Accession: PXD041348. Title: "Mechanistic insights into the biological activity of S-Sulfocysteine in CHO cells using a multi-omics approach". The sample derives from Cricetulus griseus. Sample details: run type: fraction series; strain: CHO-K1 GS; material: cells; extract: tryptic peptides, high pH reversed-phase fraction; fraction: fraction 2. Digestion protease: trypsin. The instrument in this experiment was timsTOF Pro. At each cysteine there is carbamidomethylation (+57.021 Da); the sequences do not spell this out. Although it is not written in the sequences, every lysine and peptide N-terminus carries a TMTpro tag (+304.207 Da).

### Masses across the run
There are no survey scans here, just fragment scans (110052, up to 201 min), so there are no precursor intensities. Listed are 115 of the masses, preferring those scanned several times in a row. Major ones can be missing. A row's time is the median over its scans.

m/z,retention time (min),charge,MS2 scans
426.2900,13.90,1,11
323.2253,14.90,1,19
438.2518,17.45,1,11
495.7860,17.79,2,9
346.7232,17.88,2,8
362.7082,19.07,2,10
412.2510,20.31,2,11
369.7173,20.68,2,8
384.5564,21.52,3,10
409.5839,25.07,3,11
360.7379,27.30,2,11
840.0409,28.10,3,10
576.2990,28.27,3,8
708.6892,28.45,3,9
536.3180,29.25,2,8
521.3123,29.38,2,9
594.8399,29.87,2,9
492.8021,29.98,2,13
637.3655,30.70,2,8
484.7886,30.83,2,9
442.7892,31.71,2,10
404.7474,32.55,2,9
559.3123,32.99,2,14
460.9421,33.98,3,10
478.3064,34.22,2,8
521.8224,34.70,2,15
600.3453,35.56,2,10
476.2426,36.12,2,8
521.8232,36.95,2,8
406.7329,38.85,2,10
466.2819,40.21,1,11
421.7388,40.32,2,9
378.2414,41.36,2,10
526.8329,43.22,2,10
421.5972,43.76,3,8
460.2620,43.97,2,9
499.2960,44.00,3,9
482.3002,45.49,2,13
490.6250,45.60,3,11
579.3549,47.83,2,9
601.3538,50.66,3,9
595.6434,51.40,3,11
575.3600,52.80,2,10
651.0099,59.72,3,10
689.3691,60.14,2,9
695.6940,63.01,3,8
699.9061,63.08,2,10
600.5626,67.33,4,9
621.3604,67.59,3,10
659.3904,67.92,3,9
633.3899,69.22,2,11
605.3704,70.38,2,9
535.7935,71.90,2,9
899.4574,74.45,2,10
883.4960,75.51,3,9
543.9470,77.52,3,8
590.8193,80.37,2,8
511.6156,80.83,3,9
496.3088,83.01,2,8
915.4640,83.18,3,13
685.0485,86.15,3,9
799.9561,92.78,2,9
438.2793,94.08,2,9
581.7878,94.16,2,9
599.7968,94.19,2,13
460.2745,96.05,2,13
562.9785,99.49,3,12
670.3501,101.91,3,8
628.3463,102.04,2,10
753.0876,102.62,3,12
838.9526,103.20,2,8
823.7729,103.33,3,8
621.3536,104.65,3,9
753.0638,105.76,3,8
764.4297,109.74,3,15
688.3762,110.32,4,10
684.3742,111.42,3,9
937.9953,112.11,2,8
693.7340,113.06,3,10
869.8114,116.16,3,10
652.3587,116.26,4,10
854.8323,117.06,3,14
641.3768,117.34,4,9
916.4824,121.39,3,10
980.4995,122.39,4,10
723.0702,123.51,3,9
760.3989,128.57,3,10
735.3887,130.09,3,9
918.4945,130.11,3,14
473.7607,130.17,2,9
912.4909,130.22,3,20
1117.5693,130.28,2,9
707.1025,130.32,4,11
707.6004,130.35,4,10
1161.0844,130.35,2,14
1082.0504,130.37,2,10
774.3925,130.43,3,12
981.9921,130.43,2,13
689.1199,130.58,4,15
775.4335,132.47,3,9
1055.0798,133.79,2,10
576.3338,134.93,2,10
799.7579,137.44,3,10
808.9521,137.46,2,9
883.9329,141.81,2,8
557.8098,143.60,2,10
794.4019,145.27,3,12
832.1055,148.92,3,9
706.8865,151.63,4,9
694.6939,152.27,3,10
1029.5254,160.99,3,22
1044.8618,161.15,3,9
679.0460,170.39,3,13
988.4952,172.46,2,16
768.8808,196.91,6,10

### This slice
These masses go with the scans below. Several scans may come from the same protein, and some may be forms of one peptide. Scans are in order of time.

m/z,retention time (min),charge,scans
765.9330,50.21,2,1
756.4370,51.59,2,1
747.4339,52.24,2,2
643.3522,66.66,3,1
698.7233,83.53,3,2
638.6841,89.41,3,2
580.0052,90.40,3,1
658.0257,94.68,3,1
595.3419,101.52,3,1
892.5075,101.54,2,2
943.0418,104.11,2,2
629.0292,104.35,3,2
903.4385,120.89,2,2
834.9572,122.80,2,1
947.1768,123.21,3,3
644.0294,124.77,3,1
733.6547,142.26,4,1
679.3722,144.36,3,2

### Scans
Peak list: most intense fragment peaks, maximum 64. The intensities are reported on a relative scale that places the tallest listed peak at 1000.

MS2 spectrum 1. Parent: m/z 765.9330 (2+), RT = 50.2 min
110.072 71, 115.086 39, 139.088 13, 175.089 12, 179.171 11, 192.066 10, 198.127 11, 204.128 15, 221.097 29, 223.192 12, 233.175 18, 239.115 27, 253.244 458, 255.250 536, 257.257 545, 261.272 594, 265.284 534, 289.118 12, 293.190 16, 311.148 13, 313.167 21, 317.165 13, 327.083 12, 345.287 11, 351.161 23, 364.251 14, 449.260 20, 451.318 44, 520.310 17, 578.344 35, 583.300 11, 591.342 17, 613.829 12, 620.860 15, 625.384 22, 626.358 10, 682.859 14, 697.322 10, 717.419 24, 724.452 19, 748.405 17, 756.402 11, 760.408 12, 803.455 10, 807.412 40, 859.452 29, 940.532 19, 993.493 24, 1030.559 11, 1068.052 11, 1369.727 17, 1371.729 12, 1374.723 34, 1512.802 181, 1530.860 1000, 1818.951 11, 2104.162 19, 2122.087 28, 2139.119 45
Fragment annotation:
mz,ion
451.318,y1
625.384,y3
724.452,y4
940.532,y6
520.310,b2
591.342,b3
807.412,b5
364.251,a1
1530.860,precursor
Putative peptide: SQASEVSSK 90%
From: ArfGAP with SH3 domain, ankyrin repeat and PH domain1 (Asap1, A0A8C2MIL4)

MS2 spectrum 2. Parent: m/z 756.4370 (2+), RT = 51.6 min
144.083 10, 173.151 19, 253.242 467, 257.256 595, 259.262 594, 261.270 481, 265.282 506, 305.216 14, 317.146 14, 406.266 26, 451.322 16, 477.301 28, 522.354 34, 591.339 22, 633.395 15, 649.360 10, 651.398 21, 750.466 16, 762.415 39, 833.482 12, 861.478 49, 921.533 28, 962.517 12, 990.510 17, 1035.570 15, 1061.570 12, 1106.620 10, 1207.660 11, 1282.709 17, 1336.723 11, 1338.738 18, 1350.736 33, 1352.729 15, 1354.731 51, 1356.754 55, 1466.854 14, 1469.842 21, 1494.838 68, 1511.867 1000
Fragment annotation:
mz,ion
451.322,y1
522.354,y2
651.398,y3
750.466,y4
921.533,y6
1035.570,y7
1106.620,y8
406.266,b1
477.301,b2
591.339,b3
762.415,b5
861.478,b6
990.510,b7
1061.570,b8
633.395,y3-H2O
833.482,a6
1511.867,precursor
305.216,tag ion
Putative peptide: TANGNVEAK 90%
From: Metastasis-associated gene family, member 2 (Mta2, A0A061I8L9)

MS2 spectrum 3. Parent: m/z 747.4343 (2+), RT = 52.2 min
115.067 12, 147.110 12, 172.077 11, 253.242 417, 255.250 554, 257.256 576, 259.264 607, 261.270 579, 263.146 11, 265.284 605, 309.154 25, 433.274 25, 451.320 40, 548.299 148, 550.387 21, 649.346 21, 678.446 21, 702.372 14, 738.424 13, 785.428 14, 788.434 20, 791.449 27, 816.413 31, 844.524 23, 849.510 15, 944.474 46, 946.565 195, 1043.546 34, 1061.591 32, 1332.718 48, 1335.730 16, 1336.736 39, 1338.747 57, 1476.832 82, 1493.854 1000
Fragment annotation:
mz,ion
451.320,y1
550.387,y2
678.446,y3
849.510,y5
946.565,y6
1061.591,y7
433.274,b1
548.299,b2
702.372,b4
816.413,b5
944.474,b6
1043.546,b7
738.424,precursor-H2O++
1493.854,precursor
Putative peptide: QDPGNQVK 90%
From: Enoyl-CoA delta isomerase 2 (H671_3g10498, A0A061I6T9)

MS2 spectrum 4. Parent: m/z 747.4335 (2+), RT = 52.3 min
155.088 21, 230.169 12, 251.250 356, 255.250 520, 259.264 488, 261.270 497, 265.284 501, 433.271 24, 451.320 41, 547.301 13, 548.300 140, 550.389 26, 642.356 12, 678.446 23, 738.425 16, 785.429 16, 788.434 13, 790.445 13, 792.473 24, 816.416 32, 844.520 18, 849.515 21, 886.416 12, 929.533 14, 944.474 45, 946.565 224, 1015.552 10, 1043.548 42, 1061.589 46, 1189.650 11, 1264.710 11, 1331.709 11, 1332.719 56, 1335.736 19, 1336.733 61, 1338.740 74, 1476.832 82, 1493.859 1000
Same precursor as scan 3 and at about the same time. Recurring here: that scan's b6, b7, y1, y2, y3, y5, y6 and y7.
Fragment annotation:
mz,ion
451.320,y1
550.389,y2
678.446,y3
849.515,y5
946.565,y6
1061.589,y7
433.271,b1
548.300,b2
816.416,b5
944.474,b6
1043.548,b7
929.533,y6-NH3
1015.552,a7
738.425,precursor-H2O++
1493.859,precursor
Putative peptide: QDPGNQVK 99%
From: Enoyl-CoA delta isomerase 2 (H671_3g10498, A0A061I6T9)

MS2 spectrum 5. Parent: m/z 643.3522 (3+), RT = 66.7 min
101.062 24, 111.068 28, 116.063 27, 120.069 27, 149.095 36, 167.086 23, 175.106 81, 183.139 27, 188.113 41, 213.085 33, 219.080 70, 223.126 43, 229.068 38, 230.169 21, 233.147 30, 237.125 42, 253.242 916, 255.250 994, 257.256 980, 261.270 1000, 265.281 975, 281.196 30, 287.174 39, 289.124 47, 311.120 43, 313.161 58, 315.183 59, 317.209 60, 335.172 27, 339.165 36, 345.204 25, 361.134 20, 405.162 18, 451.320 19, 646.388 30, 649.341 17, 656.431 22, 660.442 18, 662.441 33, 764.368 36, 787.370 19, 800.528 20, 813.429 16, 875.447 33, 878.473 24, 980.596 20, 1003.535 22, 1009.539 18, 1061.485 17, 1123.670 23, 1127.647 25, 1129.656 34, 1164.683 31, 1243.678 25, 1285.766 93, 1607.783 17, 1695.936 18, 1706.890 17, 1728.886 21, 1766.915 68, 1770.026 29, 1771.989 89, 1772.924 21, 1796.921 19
Fragment annotation: none made
Putative peptide: none found

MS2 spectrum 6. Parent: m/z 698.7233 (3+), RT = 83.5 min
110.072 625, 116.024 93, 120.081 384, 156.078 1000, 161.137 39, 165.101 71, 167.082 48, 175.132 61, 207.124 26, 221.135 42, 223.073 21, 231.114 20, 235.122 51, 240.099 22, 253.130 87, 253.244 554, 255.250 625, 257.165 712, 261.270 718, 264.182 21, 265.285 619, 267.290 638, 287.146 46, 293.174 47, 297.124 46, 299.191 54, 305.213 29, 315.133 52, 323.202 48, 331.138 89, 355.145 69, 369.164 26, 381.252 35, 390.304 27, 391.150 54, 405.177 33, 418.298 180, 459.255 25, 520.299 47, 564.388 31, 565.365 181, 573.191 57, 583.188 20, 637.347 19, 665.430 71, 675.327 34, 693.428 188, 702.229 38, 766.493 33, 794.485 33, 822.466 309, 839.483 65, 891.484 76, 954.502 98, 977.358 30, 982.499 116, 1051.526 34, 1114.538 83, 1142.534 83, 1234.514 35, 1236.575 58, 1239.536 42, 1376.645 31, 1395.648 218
Fragment annotation:
mz,ion
766.493,y4
418.298,b1
520.299,b7++
822.466,b5-NH3
390.304,a1
110.072,Imm-H
305.213,tag ion
Putative peptide: LHAVNAEECTTLK 50%
From: Enoyl-CoA delta isomerase 2 (H671_3g10498, A0A061I6T9), if the peptide is right

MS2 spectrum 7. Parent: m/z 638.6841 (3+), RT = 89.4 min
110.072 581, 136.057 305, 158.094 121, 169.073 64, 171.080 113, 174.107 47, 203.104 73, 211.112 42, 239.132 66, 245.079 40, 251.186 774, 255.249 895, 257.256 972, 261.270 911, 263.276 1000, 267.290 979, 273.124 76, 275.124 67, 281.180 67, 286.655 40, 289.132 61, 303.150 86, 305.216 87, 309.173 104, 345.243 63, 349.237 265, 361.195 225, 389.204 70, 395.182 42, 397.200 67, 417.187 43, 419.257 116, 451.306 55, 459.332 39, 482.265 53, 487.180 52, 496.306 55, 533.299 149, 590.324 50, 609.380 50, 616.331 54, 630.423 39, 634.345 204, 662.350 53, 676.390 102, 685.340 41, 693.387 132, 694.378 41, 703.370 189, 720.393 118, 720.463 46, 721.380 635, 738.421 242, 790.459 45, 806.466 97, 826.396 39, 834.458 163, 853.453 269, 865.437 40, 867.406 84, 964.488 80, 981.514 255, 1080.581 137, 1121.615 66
Fragment annotation:
mz,ion
496.306,y4
609.380,y5
738.421,y6
853.453,y7
981.514,y8
1080.581,y9
419.257,b1
533.299,b2
634.345,b3
721.380,b4
834.458,b5
158.094,y1-NH3
964.488,y8-NH3
616.331,b3-H2O
703.370,b4-H2O
693.387,a4
806.466,a5
110.072,Imm-H
305.216,tag ion
Putative peptide: NNTSIVQDEILAHR 99%
From: DNA-directed RNA polymerases I and III subunit RPAC1 (Polr1c, A0A061IQH8)

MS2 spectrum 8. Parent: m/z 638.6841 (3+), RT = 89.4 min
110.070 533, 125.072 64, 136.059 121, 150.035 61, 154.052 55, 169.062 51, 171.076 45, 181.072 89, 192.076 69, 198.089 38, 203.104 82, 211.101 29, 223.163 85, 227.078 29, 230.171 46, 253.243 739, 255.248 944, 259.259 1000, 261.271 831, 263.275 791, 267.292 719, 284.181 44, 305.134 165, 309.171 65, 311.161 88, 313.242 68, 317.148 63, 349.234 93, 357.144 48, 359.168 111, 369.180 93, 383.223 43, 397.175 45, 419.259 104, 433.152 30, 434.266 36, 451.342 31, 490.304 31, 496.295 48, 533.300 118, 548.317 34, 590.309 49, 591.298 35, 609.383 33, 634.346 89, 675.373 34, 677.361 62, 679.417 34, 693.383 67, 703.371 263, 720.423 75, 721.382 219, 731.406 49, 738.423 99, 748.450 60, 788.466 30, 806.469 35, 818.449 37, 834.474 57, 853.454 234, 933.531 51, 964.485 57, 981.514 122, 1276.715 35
Same precursor as scan 7 and at about the same time. The peaks in common include that scan's b3, b4, b5, y4, y5, y6, y7 and y8.
Fragment annotation:
mz,ion
496.295,y4
609.383,y5
738.423,y6
853.454,y7
981.514,y8
419.259,b1
533.300,b2
634.346,b3
721.382,b4
834.474,b5
933.531,b6
720.423,y6-H2O
964.485,y8-NH3
703.371,b4-H2O
693.383,a4
806.469,a5
110.070,Imm-H
Putative peptide: NNTSIVQDEILAHR 99%
From: DNA-directed RNA polymerases I and III subunit RPAC1 (Polr1c, A0A061IQH8)

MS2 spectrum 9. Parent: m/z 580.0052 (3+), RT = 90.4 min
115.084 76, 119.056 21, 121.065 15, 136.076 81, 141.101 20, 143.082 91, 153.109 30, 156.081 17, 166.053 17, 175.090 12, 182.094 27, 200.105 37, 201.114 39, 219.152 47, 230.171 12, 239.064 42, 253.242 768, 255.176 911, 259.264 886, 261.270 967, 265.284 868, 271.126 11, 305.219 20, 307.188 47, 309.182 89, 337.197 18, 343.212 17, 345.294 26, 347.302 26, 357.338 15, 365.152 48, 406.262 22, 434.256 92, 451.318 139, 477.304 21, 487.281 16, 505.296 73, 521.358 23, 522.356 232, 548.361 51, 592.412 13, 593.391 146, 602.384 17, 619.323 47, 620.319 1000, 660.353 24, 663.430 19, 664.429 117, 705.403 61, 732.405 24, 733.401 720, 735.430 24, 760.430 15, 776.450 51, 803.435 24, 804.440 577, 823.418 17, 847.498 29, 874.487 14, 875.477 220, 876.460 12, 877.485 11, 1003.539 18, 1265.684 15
Fragment annotation:
mz,ion
451.318,y1
522.356,y2
593.391,y3
664.429,y4
434.256,b1
505.296,b2
620.319,b3
733.401,b4
804.440,b5
875.477,b6
1003.539,b7
487.281,b2-H2O
406.262,a1
776.450,a5
Putative peptide: EADLAAQAAAAK 99%
From: Large ribosomal subunit protein uL11m (Mrpl11, G3I2H2)

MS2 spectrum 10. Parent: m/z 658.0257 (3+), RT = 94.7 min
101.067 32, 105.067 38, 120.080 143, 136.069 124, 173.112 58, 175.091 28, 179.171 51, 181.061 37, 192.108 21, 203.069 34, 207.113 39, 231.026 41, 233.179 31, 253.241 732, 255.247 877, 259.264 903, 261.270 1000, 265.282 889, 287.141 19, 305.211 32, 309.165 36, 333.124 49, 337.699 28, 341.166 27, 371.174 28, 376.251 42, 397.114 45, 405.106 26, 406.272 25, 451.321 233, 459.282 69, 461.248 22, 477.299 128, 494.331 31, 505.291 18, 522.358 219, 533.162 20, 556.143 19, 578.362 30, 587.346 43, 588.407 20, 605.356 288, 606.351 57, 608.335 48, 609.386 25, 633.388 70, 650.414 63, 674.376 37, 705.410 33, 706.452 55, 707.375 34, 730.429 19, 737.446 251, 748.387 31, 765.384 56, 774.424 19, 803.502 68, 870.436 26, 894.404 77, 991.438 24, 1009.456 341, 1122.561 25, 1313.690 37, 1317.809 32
Fragment annotation:
mz,ion
451.321,y1
522.358,y2
650.414,y3
737.446,y4
748.387,y10++
376.251,b1
477.299,b2
605.356,b3
765.384,b4
1009.456,b6
633.388,y3-NH3
459.282,b2-H2O
587.346,b3-H2O
991.438,b6-H2O
405.106,int(CED)
533.162,int(QCED)
305.211,tag ion
Putative peptide: ATQCEDLLSQAK 99%
From: ArfGAP with SH3 domain, ankyrin repeat and PH domain1 (Asap1, A0A8C2MIL4)

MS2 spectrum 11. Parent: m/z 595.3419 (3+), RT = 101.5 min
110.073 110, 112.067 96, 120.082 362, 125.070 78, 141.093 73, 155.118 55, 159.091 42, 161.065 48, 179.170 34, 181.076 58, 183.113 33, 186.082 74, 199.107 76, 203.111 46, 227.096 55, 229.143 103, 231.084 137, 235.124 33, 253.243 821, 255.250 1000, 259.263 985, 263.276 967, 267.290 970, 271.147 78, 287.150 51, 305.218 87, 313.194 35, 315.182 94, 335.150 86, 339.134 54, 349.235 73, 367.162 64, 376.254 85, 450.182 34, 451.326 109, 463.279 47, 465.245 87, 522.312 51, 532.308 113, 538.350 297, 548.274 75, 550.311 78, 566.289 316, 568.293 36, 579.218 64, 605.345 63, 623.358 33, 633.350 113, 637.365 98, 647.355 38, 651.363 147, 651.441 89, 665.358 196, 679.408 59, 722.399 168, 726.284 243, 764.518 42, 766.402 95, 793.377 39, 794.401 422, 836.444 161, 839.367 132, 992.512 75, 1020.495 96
Fragment annotation:
mz,ion
538.350,y2
764.518,y4
465.245,b1
566.289,b2
665.358,b3
794.401,b4
1020.495,b6
647.355,b3-H2O
637.365,a3
766.402,a4
Putative peptide: CTVEPELISK 99%
From: Integrator complex subunit 1 (H671_4g13127, A0A061I5S7)

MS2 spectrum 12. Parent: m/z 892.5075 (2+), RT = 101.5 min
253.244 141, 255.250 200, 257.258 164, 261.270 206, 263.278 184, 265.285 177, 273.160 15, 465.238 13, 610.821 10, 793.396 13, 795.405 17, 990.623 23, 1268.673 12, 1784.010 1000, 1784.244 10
Fragment annotation:
mz,ion
990.623,y6
465.238,b1
1784.010,precursor
Putative peptide: CTVEPELISK 60%
From: Integrator complex subunit 1 (H671_4g13127, A0A061I5S7), if the peptide is right

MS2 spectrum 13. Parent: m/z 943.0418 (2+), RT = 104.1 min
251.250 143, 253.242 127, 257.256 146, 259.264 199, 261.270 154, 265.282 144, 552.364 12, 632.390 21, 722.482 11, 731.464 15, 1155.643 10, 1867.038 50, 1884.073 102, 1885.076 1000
Fragment annotation:
mz,ion
552.364,y2
722.482,y4
632.390,b3
731.464,b4
1885.076,precursor
Putative peptide: DIVVTSEDGITK 90%
From: Enoyl-CoA delta isomerase 2 (H671_3g10498, A0A061I6T9)

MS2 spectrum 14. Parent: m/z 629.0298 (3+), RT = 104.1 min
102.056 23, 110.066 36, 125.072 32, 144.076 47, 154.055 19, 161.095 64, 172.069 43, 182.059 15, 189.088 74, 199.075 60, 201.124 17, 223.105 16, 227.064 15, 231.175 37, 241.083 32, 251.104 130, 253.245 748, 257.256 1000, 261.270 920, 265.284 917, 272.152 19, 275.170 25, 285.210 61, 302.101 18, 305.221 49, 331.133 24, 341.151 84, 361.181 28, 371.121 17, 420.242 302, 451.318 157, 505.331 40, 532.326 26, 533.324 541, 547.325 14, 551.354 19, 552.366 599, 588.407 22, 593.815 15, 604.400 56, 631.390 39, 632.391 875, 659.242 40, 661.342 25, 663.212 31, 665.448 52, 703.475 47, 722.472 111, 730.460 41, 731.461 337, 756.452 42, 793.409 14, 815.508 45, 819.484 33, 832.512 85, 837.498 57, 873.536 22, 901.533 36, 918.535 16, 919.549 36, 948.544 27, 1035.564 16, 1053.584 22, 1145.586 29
Same neutral mass as scan 13, in a different charge state and at about the same time. Recurring here: scan 13's b3, b4, y2 and y4.
Fragment annotation:
mz,ion
451.318,y1
552.366,y2
665.448,y3
722.472,y4
837.498,y5
1053.584,y7
420.242,b1
533.324,b2
632.391,b3
731.461,b4
832.512,b5
919.549,b6
819.484,y5-H2O
948.544,y6-H2O
1035.564,y7-H2O
901.533,b6-H2O
1145.586,b8-H2O
505.331,a2
604.400,a3
189.088,int(TS)
201.124,int(VT)
102.056,Imm-E
Putative peptide: DIVVTSEDGITK 99%
From: Enoyl-CoA delta isomerase 2 (H671_3g10498, A0A061I6T9)

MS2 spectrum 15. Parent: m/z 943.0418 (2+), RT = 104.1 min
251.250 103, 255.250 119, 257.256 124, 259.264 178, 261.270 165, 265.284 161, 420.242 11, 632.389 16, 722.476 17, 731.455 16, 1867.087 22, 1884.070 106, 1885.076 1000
Same precursor as scan 13 and at about the same time. The peaks in common include scan 13's b3, b4 and y4.
Fragment annotation:
mz,ion
722.476,y4
420.242,b1
632.389,b3
731.455,b4
1885.076,precursor
Putative peptide: DIVVTSEDGITK 90%
From: Enoyl-CoA delta isomerase 2 (H671_3g10498, A0A061I6T9)

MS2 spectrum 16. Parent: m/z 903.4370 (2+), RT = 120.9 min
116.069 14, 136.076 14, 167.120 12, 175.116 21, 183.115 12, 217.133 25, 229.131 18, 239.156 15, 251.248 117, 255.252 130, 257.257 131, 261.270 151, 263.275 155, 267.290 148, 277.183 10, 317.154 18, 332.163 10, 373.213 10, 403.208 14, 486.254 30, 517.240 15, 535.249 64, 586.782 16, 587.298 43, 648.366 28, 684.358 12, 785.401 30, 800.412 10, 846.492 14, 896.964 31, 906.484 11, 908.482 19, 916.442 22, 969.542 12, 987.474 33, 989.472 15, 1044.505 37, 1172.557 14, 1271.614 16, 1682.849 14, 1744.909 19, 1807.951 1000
Fragment annotation:
mz,ion
535.249,y5
684.358,b3
785.401,b4
916.442,b5
987.474,b6
1044.505,b7
1172.557,b9
1271.614,b10
517.240,y5-H2O
136.076,Imm-Y
Putative peptide: SYETMAGAGVPFSAN 90%
From: Metastasis-associated gene family, member 2 (Mta2, A0A061I8L9)

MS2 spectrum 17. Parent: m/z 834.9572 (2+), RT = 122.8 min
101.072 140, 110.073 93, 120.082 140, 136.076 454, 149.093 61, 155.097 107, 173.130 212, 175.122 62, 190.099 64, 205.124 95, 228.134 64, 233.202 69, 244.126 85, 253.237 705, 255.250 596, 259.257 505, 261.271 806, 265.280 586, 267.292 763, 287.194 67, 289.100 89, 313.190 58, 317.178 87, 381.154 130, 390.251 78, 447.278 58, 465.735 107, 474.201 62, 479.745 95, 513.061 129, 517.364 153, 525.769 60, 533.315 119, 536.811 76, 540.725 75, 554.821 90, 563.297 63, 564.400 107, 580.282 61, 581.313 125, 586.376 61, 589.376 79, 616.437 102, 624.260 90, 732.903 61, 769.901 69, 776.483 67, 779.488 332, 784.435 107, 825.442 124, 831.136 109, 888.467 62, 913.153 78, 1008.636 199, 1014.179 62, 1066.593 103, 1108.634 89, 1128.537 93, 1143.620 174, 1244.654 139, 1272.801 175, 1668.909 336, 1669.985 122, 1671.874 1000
Fragment annotation: none made
Putative peptide: unknown

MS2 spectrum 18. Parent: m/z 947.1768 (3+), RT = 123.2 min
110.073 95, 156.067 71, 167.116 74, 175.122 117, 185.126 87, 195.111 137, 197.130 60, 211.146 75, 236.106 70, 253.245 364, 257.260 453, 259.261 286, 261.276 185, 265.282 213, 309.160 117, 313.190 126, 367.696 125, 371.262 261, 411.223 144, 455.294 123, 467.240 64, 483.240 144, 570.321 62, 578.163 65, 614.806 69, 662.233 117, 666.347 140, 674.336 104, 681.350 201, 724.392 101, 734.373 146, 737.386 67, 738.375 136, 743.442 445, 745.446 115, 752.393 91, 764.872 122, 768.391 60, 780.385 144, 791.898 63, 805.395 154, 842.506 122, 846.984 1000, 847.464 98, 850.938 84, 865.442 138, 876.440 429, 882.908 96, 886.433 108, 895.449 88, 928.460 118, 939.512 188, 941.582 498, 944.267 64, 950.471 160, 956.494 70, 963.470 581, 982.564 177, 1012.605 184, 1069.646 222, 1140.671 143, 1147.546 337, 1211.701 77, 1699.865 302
Fragment annotation:
mz,ion
175.122,y1
743.442,y7
842.506,y8
941.582,y9
1012.605,y10
1069.646,y11
1140.671,y12
1211.701,y13
846.984,y18++
734.373,b4
805.395,b5
876.440,b6
963.470,b7
1147.546,b9
1699.865,b15
167.116,int(PP-CO)
195.111,int(PP)
197.130,int(VP)
Putative peptide: DGQEAASPSPPSSLAAGAVVPTSVIAR 99%
From: Tight junction-associated protein 1 (H671_1g1526, A0A061IQH4)

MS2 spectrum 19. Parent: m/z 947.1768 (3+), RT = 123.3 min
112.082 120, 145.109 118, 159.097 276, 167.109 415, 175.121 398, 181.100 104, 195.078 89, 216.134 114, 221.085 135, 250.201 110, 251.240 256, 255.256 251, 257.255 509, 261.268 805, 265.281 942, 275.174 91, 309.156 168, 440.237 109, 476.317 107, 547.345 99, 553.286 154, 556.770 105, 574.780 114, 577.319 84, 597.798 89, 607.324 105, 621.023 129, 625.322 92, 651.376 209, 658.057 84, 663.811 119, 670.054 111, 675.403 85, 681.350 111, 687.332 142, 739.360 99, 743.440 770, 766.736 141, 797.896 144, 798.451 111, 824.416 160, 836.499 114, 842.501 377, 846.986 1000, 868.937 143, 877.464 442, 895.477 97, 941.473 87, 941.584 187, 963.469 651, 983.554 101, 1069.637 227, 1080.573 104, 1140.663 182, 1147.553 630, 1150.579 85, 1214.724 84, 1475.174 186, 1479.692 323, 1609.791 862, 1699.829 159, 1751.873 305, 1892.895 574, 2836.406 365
Same precursor as scan 18 and at about the same time. Shared peaks include that scan's b15, y1, y7, y8, y9, y11, y12 and y18++.
Fragment annotation:
mz,ion
175.121,y1
743.440,y7
842.501,y8
941.584,y9
1069.637,y11
1140.663,y12
798.451,y17++
846.986,y18++
963.469,b7
1147.553,b9
1699.829,b15
577.319,a3
Putative peptide: DGQEAASPSPPSSLAAGAVVPTSVIAR 90%
From: Tight junction-associated protein 1 (H671_1g1526, A0A061IQH4)

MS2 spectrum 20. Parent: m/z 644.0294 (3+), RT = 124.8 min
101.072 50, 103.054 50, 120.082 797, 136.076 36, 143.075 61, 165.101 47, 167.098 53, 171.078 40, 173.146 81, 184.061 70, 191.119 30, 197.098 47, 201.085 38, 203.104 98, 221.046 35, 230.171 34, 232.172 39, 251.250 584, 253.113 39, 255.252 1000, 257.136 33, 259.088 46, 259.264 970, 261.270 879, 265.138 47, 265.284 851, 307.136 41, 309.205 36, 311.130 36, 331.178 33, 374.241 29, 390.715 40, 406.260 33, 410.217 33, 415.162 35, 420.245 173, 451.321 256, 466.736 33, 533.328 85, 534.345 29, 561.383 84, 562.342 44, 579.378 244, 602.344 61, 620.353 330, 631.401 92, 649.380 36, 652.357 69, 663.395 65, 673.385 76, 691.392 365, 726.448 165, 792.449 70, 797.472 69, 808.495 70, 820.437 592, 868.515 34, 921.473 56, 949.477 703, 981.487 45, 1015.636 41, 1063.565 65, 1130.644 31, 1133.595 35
Fragment annotation:
mz,ion
451.321,y1
579.378,y2
726.448,y3
797.472,y4
868.515,y5
420.245,b1
533.328,b2
620.353,b3
691.392,b4
820.437,b5
949.477,b6
1133.595,b8
562.342,y2-NH3
602.344,b3-H2O
673.385,b4-H2O
663.395,a4
101.072,Imm-Q
120.082,Imm-F
Putative peptide: DLSAEELAAFQK 99%
From: Large ribosomal subunit protein uL11m (Mrpl11, G3I2H2)

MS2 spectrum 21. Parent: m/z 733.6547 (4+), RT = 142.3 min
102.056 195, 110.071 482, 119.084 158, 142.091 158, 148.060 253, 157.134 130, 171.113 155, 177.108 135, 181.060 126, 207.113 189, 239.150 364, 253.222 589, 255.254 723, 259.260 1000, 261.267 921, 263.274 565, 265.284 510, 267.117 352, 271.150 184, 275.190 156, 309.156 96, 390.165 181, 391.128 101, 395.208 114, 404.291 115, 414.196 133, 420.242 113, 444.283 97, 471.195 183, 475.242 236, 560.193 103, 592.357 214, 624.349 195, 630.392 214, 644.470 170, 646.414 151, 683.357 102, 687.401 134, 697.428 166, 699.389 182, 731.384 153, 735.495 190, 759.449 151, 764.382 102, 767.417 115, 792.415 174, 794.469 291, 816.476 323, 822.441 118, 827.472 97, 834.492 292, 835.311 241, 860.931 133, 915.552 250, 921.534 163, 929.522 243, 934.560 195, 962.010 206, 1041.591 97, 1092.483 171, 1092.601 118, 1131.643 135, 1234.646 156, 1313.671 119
Fragment annotation: none made
Putative peptide: no confident match

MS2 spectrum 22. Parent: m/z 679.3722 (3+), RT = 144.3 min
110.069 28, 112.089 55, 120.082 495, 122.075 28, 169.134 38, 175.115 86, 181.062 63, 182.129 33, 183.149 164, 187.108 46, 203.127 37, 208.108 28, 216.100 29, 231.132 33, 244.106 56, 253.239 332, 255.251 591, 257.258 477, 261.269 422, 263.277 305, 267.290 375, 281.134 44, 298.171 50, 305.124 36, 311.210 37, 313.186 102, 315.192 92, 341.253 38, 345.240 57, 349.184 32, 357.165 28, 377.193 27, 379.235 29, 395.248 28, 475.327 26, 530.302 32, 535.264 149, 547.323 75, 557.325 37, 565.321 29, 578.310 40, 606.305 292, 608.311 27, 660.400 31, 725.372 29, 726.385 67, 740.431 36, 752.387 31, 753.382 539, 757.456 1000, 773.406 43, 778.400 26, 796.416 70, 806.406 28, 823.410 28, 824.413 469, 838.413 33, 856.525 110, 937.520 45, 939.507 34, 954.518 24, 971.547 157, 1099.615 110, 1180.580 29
Fragment annotation:
mz,ion
547.323,y5
660.400,y6
757.456,y7
379.235,y7++
856.525,y8
971.547,y9
1099.615,y10
535.264,b2
606.305,b3
753.382,b4
824.413,b5
1180.580,b8
530.302,y5-NH3
740.431,y7-NH3
954.518,y9-NH3
806.406,b5-H2O
578.310,a3
796.416,a5
187.108,int(SV)
313.186,int(ALQ)
120.082,Imm-F
Putative peptide: DDAFALQDVPLSSVVR 99%
From: Large ribosomal subunit protein uL11m (Mrpl11, G3I2H2)

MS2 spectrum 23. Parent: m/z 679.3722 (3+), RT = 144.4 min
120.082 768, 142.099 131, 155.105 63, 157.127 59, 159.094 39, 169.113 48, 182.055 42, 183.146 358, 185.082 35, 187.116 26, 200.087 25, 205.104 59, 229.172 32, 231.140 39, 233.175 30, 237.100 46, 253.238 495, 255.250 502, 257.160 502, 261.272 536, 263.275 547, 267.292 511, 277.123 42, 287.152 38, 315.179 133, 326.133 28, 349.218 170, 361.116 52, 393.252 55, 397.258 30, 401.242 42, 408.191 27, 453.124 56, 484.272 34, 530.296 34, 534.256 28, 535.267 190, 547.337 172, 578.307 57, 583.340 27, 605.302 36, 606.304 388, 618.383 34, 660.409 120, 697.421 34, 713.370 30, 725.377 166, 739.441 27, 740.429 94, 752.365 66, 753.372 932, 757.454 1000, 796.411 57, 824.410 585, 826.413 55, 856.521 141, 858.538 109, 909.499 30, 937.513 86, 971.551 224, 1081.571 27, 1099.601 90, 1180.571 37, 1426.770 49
The same precursor as scan 22 and at about the same time. Recurring here: scan 22's b4, b5, b8, y6, y7, y8, y9 and y10.
Fragment annotation:
mz,ion
660.409,y6
757.454,y7
856.521,y8
971.551,y9
1099.601,y10
535.267,b2
606.304,b3
753.372,b4
824.410,b5
1180.571,b8
257.160,y2-NH3
530.296,y5-NH3
739.441,y7-H2O
740.429,y7-NH3
578.307,a3
725.377,a4
796.411,a5
484.272,int(PLSSV)
583.340,int(PLSSVV)
120.082,Imm-F
Putative peptide: DDAFALQDVPLSSVVR 99%
From: Large ribosomal subunit protein uL11m (Mrpl11, G3I2H2)

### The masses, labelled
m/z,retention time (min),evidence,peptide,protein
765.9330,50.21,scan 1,SQASEVSSK,Asap1
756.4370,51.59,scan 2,TANGNVEAK,Mta2
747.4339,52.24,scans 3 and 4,QDPGNQVK,Enoyl-CoA delta isomerase 2 (A0A061I6T9)
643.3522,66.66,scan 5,no label,-
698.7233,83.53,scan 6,LHAVNAEECTTLK (uncertain),"Enoyl-CoA delta isomerase 2 (A0A061I6T9), if the peptide is right"
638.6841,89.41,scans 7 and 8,NNTSIVQDEILAHR,Polr1c
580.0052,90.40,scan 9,EADLAAQAAAAK,Mrpl11
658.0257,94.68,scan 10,ATQCEDLLSQAK,Asap1
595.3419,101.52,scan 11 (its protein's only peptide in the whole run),CTVEPELISK,Integrator complex subunit 1 (A0A061I5S7) (rests on one peptide)
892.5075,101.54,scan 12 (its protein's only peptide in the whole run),CTVEPELISK (uncertain),"Integrator complex subunit 1 (A0A061I5S7), if the peptide is right (rests on one peptide)"
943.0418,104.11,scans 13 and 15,DIVVTSEDGITK,Enoyl-CoA delta isomerase 2 (A0A061I6T9)
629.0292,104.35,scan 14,DIVVTSEDGITK,Enoyl-CoA delta isomerase 2 (A0A061I6T9)
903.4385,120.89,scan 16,SYETMAGAGVPFSAN,Mta2
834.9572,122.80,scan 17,no label,-
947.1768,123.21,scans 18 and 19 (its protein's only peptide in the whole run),DGQEAASPSPPSSLAAGAVVPTSVIAR,Tight junction-associated protein 1 (A0A061IQH4) (rests on one peptide)
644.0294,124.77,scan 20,DLSAEELAAFQK,Mrpl11
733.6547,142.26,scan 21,no label,-
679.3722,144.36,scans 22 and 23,DDAFALQDVPLSSVVR,Mrpl11

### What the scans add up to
- Scans 1 and 10: 2 peptides of ArfGAP with SH3 domain, ankyrin repeat and PH domain1 (Asap1, A0A8C2MIL4). These scans cover residues 697-708 and 1021-1029 of its 1148 residues.
- Scans 2 and 16: 2 peptides of Metastasis-associated gene family, member 2 (Mta2, A0A061I8L9). These scans cover residues 33-41 and 561-575 of its 668 residues.
- Scans 3, 4, 13, 14 and 15: 2 peptides of Enoyl-CoA delta isomerase 2 (H671_3g10498, A0A061I6T9). These scans cover residues 104-111 and 190-201 of its 442 residues. Scan 6 may belong here too.
- Scans 9, 20, 22 and 23: 3 peptides of Large ribosomal subunit protein uL11m (Mrpl11, G3I2H2). These scans cover residues 127-142, 158-169 and 180-191 of its 192 residues.